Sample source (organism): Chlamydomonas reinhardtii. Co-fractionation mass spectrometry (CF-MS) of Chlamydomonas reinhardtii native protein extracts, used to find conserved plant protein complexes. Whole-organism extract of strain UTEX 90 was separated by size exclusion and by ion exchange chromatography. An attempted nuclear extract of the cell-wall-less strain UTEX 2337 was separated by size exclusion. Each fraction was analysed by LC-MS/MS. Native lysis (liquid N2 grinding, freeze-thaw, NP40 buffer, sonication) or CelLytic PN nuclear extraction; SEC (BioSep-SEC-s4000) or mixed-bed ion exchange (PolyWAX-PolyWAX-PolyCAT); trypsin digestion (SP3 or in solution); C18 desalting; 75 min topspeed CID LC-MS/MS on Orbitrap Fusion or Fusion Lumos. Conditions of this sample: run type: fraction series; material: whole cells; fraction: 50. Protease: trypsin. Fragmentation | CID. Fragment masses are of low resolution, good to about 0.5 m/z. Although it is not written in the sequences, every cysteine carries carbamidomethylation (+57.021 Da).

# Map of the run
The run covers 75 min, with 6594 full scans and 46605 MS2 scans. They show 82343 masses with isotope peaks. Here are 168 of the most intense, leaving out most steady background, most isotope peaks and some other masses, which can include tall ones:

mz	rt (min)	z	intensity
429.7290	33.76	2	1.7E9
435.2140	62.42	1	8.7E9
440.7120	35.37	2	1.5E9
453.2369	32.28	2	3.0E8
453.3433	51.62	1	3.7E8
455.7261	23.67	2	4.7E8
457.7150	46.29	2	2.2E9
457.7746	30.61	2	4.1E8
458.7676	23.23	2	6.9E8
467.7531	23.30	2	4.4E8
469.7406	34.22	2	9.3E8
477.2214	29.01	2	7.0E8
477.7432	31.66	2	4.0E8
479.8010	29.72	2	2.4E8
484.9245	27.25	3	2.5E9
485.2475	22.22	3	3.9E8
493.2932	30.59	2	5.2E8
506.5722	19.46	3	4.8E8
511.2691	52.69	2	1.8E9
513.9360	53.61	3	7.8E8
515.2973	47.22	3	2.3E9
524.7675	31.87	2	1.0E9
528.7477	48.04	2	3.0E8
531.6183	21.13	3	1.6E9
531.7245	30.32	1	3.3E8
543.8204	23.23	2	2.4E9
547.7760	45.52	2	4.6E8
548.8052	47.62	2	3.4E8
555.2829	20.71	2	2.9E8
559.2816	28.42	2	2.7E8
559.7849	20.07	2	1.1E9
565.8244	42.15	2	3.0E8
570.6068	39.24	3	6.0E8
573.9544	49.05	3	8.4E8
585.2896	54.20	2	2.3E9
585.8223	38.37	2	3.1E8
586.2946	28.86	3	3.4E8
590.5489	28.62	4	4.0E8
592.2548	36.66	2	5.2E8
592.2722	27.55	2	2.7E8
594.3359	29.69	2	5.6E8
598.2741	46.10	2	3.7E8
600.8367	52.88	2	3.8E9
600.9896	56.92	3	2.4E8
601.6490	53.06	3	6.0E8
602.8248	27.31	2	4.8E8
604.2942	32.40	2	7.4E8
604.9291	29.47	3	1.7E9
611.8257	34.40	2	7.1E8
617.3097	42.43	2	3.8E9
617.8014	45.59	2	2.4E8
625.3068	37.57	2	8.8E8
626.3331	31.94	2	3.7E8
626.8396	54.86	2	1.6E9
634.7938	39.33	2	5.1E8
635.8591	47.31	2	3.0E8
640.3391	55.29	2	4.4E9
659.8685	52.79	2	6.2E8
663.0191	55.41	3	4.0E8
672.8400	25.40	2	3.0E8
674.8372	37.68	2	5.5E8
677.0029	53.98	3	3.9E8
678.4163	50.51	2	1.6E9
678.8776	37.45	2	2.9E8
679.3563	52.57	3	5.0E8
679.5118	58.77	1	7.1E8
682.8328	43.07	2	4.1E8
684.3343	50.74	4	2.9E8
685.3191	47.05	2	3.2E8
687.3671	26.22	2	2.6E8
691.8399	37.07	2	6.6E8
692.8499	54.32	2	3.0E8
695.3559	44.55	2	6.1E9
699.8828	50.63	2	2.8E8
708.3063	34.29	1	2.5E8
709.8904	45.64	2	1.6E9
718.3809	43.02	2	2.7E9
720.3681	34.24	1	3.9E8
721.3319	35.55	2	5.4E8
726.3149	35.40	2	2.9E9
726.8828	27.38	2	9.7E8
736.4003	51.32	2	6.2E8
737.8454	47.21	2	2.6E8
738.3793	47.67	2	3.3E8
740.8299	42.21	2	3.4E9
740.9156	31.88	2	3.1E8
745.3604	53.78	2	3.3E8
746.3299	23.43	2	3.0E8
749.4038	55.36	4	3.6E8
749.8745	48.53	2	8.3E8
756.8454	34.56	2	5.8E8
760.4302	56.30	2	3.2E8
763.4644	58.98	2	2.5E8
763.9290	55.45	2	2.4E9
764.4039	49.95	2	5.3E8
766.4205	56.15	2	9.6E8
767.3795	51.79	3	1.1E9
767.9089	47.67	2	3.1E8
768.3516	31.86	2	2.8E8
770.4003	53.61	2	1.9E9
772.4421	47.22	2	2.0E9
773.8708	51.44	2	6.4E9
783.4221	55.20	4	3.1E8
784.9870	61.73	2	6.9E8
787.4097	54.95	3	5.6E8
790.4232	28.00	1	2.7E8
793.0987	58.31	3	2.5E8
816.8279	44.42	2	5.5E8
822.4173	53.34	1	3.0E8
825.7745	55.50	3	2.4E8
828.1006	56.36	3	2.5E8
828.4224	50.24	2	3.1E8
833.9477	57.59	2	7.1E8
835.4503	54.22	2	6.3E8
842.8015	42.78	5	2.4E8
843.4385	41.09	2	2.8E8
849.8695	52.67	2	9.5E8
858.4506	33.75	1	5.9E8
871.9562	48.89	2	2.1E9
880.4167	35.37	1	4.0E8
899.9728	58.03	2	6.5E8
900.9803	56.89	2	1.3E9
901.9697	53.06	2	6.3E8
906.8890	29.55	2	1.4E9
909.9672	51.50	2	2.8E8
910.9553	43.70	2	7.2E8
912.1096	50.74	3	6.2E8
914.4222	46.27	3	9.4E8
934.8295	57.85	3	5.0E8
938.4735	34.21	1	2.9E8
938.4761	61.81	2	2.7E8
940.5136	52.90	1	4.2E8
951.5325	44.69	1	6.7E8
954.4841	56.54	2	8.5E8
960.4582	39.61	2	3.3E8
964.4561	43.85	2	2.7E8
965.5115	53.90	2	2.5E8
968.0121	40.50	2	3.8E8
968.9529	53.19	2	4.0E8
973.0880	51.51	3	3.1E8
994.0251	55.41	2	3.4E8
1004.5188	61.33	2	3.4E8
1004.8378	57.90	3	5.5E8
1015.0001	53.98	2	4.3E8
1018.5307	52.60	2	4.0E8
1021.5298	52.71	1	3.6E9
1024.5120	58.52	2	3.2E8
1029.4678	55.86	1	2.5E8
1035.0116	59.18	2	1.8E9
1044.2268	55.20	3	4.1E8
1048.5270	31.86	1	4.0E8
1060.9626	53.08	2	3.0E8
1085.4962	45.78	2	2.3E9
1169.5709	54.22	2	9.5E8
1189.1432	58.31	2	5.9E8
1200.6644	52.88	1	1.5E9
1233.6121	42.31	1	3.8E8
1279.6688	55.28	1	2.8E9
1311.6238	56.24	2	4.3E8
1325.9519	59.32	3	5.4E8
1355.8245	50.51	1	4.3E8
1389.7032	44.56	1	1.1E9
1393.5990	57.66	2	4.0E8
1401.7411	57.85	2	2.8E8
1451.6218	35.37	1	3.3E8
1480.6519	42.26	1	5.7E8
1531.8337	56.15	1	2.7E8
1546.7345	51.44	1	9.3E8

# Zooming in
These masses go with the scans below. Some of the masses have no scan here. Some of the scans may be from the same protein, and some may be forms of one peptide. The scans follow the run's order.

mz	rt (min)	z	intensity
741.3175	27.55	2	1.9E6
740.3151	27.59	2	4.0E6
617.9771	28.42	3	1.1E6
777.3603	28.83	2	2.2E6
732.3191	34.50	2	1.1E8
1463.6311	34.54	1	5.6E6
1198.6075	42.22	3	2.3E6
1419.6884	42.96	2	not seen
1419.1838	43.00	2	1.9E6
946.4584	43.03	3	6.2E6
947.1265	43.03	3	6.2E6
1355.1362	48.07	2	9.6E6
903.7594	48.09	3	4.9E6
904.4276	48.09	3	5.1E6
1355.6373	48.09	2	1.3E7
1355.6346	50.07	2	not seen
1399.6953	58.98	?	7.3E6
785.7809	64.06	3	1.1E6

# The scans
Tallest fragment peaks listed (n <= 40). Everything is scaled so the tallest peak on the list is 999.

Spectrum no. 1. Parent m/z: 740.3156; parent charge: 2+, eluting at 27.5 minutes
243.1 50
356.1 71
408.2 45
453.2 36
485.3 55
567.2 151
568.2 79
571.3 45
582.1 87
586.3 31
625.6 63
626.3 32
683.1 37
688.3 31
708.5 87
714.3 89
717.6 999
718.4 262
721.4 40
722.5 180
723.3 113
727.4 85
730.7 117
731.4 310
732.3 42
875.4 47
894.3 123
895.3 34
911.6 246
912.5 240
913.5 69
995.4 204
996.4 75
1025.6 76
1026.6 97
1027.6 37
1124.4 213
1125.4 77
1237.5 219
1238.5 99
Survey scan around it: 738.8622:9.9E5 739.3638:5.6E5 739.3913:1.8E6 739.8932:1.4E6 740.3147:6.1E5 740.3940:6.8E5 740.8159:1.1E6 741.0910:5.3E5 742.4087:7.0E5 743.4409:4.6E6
Ion assignments: 408.2 y3 | 571.3 y4 | 894.3 y6 | 995.4 y7 | 1124.4 y8 | 1237.5 y9 | 243.1 b2 | 356.1 b3 | 485.3 b4 | 586.3 b5 | 714.3 y5-NH3 | 721.4 a6 | 895.3 y6+i | 996.4 y7+i | 1125.4 y8+i | 1238.5 y9+i
Possible sequences: {"NQLETYCYNM(+15.99)K": 0.99}

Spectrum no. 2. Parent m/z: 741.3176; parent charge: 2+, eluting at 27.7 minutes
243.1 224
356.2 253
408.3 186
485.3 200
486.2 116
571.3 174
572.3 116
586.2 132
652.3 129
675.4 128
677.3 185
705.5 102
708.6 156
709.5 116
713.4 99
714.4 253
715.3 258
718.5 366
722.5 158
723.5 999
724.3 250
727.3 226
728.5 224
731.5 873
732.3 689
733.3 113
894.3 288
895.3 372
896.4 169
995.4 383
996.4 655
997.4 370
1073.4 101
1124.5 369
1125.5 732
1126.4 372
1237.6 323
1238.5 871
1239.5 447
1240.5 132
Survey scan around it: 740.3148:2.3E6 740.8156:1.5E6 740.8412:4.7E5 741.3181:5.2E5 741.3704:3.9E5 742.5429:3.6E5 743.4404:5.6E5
Ion assignments: 408.3 y3 | 571.3 y4 | 894.3 y6 | 995.4 y7 | 1124.5 y8 | 1237.6 y9 | 243.1 b2 | 356.2 b3 | 485.3 b4 | 586.2 b5 | 731.5 parent-H2O²⁺
Possible sequences: {"NQLETYCYNM(+15.99)K picked at isotope +2": 0.99}

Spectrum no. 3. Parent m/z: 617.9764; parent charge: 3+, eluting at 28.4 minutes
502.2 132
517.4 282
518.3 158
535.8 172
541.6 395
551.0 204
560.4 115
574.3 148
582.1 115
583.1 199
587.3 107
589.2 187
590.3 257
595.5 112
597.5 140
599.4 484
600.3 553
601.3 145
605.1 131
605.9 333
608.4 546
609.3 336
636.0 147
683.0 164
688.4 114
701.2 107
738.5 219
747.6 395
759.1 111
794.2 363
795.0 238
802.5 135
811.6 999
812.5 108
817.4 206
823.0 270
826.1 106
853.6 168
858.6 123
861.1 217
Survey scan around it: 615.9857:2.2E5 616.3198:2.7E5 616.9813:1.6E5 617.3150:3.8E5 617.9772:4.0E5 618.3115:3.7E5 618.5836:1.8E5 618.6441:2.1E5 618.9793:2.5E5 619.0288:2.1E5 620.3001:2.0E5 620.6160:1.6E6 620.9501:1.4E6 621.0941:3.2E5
Ion assignments: 560.4 y5 | 683.0 y12²⁺ | 747.6 y13²⁺ | 811.6 y14²⁺ | 541.6 y14³⁺ | 861.1 y15²⁺ | 853.6 b15²⁺ | 583.1 y10²⁺ or b10²⁺ | 688.4 y6 or b6 | 817.4 y7 or b7
Possible sequences: {"MVKEAEEFAEQDKAVK": 0.99}

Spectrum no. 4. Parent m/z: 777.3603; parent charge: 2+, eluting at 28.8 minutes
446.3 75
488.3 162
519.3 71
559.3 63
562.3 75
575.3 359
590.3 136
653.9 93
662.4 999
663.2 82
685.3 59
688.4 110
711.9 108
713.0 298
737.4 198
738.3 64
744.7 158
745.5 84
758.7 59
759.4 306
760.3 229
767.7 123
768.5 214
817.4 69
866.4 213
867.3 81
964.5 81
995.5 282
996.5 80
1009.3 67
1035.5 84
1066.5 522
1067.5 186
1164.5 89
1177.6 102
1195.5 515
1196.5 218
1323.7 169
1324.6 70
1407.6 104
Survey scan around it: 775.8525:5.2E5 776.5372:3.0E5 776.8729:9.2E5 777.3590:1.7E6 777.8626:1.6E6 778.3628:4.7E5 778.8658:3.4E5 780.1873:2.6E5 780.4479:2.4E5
Ion assignments: 519.3 y4 | 590.3 y5 | 737.4 y6 | 866.4 y7 | 995.5 y8 | 1066.5 y9 | 1195.5 y10 | 1323.7 y11 | 662.4 y11²⁺ | 711.9 y12²⁺ | 488.3 b4 | 559.3 b5 | 688.4 b6 | 817.4 b7 | 964.5 b8 | 1035.5 b9 | 1164.5 b10 | 1407.6 b12 | 1177.6 y10-H2O | 768.5 parent-H2O²⁺ | 738.3 y6+i | 867.3 y7+i | 996.5 y8+i | 1067.5 y9+i | 1196.5 y10+i | 1324.6 y11+i
Possible sequences: {"MVKEAEEFAEQDK": 0.99}

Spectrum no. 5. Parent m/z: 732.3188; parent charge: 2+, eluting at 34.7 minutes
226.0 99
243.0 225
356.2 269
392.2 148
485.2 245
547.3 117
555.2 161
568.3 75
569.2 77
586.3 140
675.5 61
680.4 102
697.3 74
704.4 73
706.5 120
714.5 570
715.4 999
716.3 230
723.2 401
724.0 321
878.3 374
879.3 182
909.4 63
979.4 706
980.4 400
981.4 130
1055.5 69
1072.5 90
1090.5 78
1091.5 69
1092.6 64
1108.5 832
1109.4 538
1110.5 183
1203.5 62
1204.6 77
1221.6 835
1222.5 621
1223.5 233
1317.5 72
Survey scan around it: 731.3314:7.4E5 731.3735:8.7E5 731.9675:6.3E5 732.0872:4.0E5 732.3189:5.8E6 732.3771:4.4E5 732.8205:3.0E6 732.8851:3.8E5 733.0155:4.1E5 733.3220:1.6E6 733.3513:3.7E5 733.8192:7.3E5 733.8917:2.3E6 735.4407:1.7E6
Against scan 1, the neutral mass is about 15.99 Da lighter. Shared peaks include that scan's b2, b3, b4 and b5. Moved by the same mass: scan 1's y3 to 392.2, y4 to 555.2, y6 to 878.3, y7 to 979.4, y8 to 1108.5.
Ion assignments: 392.2 y3 | 555.2 y4 | 715.4 y5 | 878.3 y6 | 979.4 y7 | 1108.5 y8 | 1221.6 y9 | 675.5 y10²⁺ | 243.0 b2 | 356.2 b3 | 485.2 b4 | 586.3 b5 | 909.4 b7 | 1072.5 b8 | 1317.5 b10 | 697.3 y5-H2O | 1090.5 y8-H2O | 1203.5 y9-H2O | 1204.6 y9-NH3 | 226.0 b2-NH3 | 568.3 b5-H2O | 569.2 b5-NH3 | 1055.5 b8-NH3 | 723.2 parent-H2O²⁺ | 716.3 y5+i | 879.3 y6+i | 980.4 y7+i | 1109.4 y8+i | 1222.5 y9+i
Possible sequences: {"NQLETYCYNMK": 0.99}

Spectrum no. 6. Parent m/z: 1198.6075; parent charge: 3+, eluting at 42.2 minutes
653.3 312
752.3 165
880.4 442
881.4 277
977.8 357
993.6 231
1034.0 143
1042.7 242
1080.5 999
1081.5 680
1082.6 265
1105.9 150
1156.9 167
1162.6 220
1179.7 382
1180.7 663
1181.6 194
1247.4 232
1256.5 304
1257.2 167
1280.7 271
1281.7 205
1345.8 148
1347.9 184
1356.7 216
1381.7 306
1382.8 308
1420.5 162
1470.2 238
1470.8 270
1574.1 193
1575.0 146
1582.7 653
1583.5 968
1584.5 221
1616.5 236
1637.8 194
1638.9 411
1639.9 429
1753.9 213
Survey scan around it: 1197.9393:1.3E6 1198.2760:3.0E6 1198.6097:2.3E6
Ion assignments: 653.3 y5 | 752.3 y6 | 880.4 y7 | 993.6 y8 | 1080.5 y9 | 1179.7 y10 | 1280.7 y11 | 1381.7 y12 | 1637.8 y14 | 1582.7 y27²⁺ | 1638.9 y28²⁺ | 1345.8 b12 | 977.8 b17²⁺ | 1105.9 b19²⁺ | 1256.5 b22²⁺ | 1356.7 b24²⁺ | 1420.5 b25²⁺ | 1470.2 b26²⁺ | 1162.6 y10-NH3 | 1180.7 b11-H2O | 1247.4 b22-H2O²⁺ or y21²⁺ | 881.4 y7+i | 1081.5 y9+i | 1281.7 y11+i | 1382.8 y12+i
Possible sequences: {"NTVIPTKKSQTFTTYQDQQTTVSIQVYEGER picked at isotope +3": 0.50, "N(+0.98)TVIPTKKSQTFTTYQDQQTTVSIQVYEGER picked at isotope +2": 0.25, "NTVIPTKKSQ(+0.98)TFTTYQDQQTTVSIQVYEGER picked at isotope +2": 0.10, "other": 0.15}
Deamidation and a 13C precursor both add about 1 Da.

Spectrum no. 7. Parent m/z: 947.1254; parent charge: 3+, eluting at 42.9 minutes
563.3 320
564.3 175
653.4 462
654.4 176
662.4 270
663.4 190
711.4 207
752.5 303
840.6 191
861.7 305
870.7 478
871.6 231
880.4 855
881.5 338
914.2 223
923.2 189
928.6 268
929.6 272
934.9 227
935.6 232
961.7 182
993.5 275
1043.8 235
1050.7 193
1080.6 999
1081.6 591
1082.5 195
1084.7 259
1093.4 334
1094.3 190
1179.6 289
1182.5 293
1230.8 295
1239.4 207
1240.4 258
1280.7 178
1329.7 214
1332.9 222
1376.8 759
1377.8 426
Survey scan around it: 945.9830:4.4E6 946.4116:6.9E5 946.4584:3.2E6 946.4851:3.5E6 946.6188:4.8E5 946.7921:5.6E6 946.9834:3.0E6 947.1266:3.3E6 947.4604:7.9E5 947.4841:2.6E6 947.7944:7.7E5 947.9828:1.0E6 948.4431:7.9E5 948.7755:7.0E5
Ion assignments: 653.4 y5 | 752.5 y6 | 880.4 y7 | 993.5 y8 | 1080.6 y9 | 1179.6 y10 | 1280.7 y11 | 923.2 b16²⁺ | 1043.8 b18²⁺ | 1093.4 b19²⁺ | 1239.4 b21²⁺ | 1182.5 b10-H2O | 870.7 b15-H2O²⁺ | 914.2 b16-H2O²⁺ | 654.4 y5+i | 881.5 y7+i | 1081.6 y9+i
Possible sequences: {"KSQTFTTYQDQQTTVSIQVYEGER picked at isotope +2": 0.80, "other": 0.20}

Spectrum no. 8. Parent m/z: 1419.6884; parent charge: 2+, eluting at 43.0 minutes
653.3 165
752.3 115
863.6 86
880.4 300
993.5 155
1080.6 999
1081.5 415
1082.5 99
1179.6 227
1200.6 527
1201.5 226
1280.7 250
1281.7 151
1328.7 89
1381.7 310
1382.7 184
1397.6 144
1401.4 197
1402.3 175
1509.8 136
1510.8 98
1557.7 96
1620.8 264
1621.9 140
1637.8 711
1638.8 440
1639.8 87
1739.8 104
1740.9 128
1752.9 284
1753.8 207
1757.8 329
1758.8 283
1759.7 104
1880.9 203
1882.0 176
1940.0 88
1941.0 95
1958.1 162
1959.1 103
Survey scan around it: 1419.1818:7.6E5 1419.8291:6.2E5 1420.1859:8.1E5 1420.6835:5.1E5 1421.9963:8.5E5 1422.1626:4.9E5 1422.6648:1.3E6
Ion assignments: 653.3 y5 | 752.3 y6 | 880.4 y7 | 993.5 y8 | 1080.6 y9 | 1179.6 y10 | 1280.7 y11 | 1381.7 y12 | 1509.8 y13 | 1637.8 y14 | 1752.9 y15 | 1880.9 y16 | 1200.6 b10 | 1328.7 b11 | 1557.7 b13 | 1757.8 b15 | 1958.1 b17 | 1620.8 y14-NH3 | 1739.8 b15-H2O | 1740.9 b15-NH3 | 1940.0 b17-H2O | 1081.5 y9+i | 1201.5 b10+i | 1281.7 y11+i | 1382.7 y12+i | 1510.8 y13+i | 1621.9 y14-NH3+i | 1638.8 y14+i | 1753.8 y15+i | 1758.8 b15+i | 1882.0 y16+i | 1959.1 b17+i
Possible sequences: {"KSQTFTTYQDQQTTVSIQVYEGER picked at isotope +1": 0.99}

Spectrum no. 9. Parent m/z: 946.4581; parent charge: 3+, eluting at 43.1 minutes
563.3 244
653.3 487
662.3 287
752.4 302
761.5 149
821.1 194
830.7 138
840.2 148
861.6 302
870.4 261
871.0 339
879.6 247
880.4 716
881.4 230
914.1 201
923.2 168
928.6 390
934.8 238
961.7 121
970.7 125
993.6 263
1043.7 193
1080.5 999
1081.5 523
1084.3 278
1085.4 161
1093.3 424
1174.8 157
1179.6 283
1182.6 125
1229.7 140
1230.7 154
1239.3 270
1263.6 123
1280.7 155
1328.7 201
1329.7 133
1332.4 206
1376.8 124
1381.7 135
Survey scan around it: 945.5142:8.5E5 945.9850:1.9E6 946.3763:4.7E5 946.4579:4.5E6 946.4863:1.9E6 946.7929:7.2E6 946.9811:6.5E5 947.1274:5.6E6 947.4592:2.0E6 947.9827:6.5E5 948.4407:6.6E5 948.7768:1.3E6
Ion assignments: 653.3 y5 | 752.4 y6 | 880.4 y7 | 993.6 y8 | 1080.5 y9 | 1179.6 y10 | 1280.7 y11 | 1381.7 y12 | 1328.7 b11 | 879.6 b15²⁺ | 923.2 b16²⁺ | 1043.7 b18²⁺ | 1093.3 b19²⁺ | 1174.8 b20²⁺ | 1239.3 b21²⁺ | 1332.4 b23²⁺ | 1182.6 b10-H2O | 821.1 b14-H2O²⁺ | 914.1 b16-H2O²⁺ | 970.7 b17-H2O²⁺ | 1084.3 b19-H2O²⁺ | 881.4 y7+i | 1081.5 y9+i | 1329.7 b11+i
Possible sequences: {"KSQTFTTYQDQQTTVSIQVYEGER": 0.99}

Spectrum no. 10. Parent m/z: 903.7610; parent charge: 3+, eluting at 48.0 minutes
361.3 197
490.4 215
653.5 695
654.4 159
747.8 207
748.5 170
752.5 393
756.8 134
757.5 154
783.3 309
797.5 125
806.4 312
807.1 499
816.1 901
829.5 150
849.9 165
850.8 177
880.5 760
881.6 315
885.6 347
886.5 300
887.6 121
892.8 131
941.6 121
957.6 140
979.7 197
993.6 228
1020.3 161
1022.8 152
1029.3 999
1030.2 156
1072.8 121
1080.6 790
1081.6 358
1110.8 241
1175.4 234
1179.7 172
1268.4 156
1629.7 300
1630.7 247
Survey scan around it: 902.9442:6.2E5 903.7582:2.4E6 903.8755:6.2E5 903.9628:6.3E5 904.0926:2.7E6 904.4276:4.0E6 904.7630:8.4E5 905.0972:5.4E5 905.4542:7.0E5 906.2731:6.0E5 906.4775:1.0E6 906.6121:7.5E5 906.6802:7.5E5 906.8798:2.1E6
Against scan 9, the neutral mass is about 128.09 Da lighter. Recurring here: that scan's y5, y6, y7, y8, y9 and y10. Shifted by that mass, divided by the ion's charge: scan 9's b18²⁺ to 979.7 (b17²⁺ here), b19²⁺ to 1029.3 (b18²⁺ here), b20²⁺ to 1110.8 (b19²⁺ here), b21²⁺ to 1175.4 (b20²⁺ here), b23²⁺ to 1268.4 (b22²⁺ here).
Ion assignments: 361.3 y3 | 490.4 y4 | 653.5 y5 | 752.5 y6 | 880.5 y7 | 993.6 y8 | 1080.6 y9 | 1179.7 y10 | 1022.8 y17²⁺ | 829.5 b7 | 957.6 b8 | 1629.7 b14 | 979.7 b17²⁺ | 1029.3 b18²⁺ | 1110.8 b19²⁺ | 1175.4 b20²⁺ | 1268.4 b22²⁺ | 806.4 b14-H2O²⁺ | 1020.3 b18-H2O²⁺ | 654.4 y5+i | 881.6 y7+i | 1081.6 y9+i | 1630.7 b14+i
Possible sequences: {"SQTFTTYQDQQTTVSIQVYEGER": 0.99}

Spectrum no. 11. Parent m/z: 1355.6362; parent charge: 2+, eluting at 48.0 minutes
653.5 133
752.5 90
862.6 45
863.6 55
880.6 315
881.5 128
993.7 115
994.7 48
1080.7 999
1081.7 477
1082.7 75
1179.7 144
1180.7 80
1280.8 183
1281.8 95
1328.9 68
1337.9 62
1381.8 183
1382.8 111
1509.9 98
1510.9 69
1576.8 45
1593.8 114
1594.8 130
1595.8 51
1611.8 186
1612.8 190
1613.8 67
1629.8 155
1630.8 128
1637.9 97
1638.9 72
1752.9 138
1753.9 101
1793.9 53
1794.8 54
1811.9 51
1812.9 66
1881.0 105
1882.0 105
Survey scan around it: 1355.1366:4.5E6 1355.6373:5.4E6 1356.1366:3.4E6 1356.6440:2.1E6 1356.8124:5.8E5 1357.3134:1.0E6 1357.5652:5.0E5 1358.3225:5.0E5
Ion assignments: 653.5 y5 | 752.5 y6 | 880.6 y7 | 993.7 y8 | 1080.7 y9 | 1179.7 y10 | 1280.8 y11 | 1381.8 y12 | 1509.9 y13 | 1637.9 y14 | 1752.9 y15 | 1881.0 y16 | 1328.9 b11 | 1629.8 b14 | 862.6 y7-H2O | 863.6 y7-NH3 | 1611.8 b14-H2O | 1811.9 b16-H2O | 1812.9 b16-NH3 | 881.5 y7+i | 994.7 y8+i | 1081.7 y9+i | 1180.7 y10+i | 1281.8 y11+i | 1382.8 y12+i | 1510.9 y13+i | 1612.8 b14-H2O+i | 1630.8 b14+i | 1638.9 y14+i | 1753.9 y15+i | 1882.0 y16+i
Possible sequences: {"SQTFTTYQDQQTTVSIQVYEGER picked at isotope +1": 0.99}

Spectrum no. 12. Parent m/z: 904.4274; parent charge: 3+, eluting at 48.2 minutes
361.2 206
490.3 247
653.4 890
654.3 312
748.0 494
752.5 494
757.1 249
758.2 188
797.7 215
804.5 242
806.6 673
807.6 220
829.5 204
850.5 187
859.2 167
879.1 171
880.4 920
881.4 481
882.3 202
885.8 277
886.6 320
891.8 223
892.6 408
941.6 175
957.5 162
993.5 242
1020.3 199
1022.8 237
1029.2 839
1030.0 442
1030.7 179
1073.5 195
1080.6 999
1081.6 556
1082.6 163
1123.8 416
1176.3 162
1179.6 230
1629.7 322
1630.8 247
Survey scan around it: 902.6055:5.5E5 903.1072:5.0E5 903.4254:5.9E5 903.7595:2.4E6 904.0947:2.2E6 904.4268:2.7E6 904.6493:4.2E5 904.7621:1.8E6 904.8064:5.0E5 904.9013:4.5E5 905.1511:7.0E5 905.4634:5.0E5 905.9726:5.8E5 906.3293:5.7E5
Ion assignments: 361.2 y3 | 490.3 y4 | 653.4 y5 | 752.5 y6 | 880.4 y7 | 993.5 y8 | 1080.6 y9 | 1179.6 y10 | 1022.8 y17²⁺ | 1073.5 y18²⁺ | 1123.8 y19²⁺ | 829.5 b7 | 957.5 b8 | 1629.7 b14 | 859.2 b15²⁺ | 1029.2 b18²⁺ | 757.1 b13-H2O²⁺ | 806.6 b14-H2O²⁺ | 1020.3 b18-H2O²⁺ | 654.3 y5+i | 881.4 y7+i | 1081.6 y9+i | 1630.8 b14+i
Possible sequences: {"SQTFTTYQDQQTTVSIQVYEGER picked at isotope +2": 0.90}

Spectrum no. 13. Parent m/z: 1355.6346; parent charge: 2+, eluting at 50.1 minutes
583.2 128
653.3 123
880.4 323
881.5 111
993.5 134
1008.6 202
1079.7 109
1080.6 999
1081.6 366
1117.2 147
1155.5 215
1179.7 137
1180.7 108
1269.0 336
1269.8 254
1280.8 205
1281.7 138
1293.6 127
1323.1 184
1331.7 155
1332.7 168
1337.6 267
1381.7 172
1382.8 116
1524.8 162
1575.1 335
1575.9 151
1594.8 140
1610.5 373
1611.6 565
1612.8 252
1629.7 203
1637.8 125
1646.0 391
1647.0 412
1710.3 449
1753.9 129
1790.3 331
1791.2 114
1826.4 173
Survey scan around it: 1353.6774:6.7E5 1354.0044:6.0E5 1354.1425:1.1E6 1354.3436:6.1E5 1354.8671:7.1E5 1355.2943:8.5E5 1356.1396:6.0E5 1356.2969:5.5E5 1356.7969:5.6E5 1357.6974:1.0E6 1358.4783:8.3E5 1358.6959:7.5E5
Ion assignments: 653.3 y5 | 880.4 y7 | 993.5 y8 | 1080.6 y9 | 1179.7 y10 | 1280.8 y11 | 1381.7 y12 | 1637.8 y14 | 1629.7 b14 | 1611.6 b14-H2O | 881.5 y7+i | 1081.6 y9+i | 1180.7 y10+i | 1281.7 y11+i | 1382.8 y12+i
Possible sequences: {"SQTFTTYQDQQTTVSIQVYEGER picked at isotope +1": 0.90}

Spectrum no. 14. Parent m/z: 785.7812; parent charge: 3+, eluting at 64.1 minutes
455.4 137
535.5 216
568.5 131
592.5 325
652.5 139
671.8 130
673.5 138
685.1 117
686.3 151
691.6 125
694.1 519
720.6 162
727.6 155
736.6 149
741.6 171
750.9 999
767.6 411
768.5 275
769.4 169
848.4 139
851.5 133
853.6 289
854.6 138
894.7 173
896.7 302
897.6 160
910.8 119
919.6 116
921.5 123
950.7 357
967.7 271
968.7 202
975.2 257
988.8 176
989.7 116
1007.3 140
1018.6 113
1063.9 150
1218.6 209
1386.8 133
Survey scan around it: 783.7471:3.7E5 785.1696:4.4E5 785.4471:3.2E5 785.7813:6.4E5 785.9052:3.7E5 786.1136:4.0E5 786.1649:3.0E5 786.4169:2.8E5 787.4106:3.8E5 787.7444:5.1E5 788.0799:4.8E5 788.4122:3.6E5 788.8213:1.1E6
Ion assignments: 535.5 y5 | 592.5 y6 | 691.6 y7 | 921.5 y9 | 1007.3 y20²⁺ | 455.4 b4 | 568.5 b5 | 853.6 b8 | 910.8 b18²⁺ | 988.8 b20²⁺ | 673.5 y7-H2O | 694.1 y14-H2O²⁺ | 950.7 b9 or y19²⁺ | 1063.9 y21²⁺ or b10 | 854.6 b8+i
Possible sequences: {"DILLLDVAPLSLGIETVGGVMTK picked at isotope +1": 0.90}

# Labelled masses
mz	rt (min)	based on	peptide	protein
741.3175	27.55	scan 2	NQLETYCYNM(+15.99)K picked at isotope +2	Uncharacterized protein (A8I7T8)
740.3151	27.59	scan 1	NQLETYCYNM(+15.99)K	Uncharacterized protein (A8I7T8)
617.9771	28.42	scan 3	MVKEAEEFAEQDKAVK	Uncharacterized protein (A8I7T8)
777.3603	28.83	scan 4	MVKEAEEFAEQDK	Uncharacterized protein (A8I7T8)
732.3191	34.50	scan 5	NQLETYCYNMK	Uncharacterized protein (A8I7T8)
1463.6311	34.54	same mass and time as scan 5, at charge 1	NQLETYCYNMK	Uncharacterized protein (A8I7T8)
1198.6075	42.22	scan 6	NTVIPTKKSQTFTTYQDQQTTVSIQVYEGER picked at isotope +3 (only a guess)	Uncharacterized protein (A8I7T8), if the peptide is right
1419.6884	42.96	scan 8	KSQTFTTYQDQQTTVSIQVYEGER picked at isotope +1	Uncharacterized protein (A8I7T8)
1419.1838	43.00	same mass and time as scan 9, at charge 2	KSQTFTTYQDQQTTVSIQVYEGER	Uncharacterized protein (A8I7T8)
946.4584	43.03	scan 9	KSQTFTTYQDQQTTVSIQVYEGER	Uncharacterized protein (A8I7T8)
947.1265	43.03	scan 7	KSQTFTTYQDQQTTVSIQVYEGER picked at isotope +2 (uncertain)	Uncharacterized protein (A8I7T8), if the peptide is right
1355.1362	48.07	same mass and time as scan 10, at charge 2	SQTFTTYQDQQTTVSIQVYEGER	Uncharacterized protein (A8I7T8)
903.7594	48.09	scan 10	SQTFTTYQDQQTTVSIQVYEGER	Uncharacterized protein (A8I7T8)
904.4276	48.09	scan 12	SQTFTTYQDQQTTVSIQVYEGER picked at isotope +2	Uncharacterized protein (A8I7T8)
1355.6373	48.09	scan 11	SQTFTTYQDQQTTVSIQVYEGER picked at isotope +1	Uncharacterized protein (A8I7T8)
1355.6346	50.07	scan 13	SQTFTTYQDQQTTVSIQVYEGER picked at isotope +1	Uncharacterized protein (A8I7T8)
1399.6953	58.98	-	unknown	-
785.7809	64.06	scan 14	DILLLDVAPLSLGIETVGGVMTK picked at isotope +1	Uncharacterized protein (A8I7T8)

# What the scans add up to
- Scans 1, 2, 3, 4, 5, 8, 9, 10, 11, 12, 13 and 14: 6 peptides of Uncharacterized protein (CHLRE_02g080700v5, A8I7T8). These scans cover residues 415-437, 449-472, 543-558 and 565-575 of its 656 residues. Scans 6 and 7 may belong here too.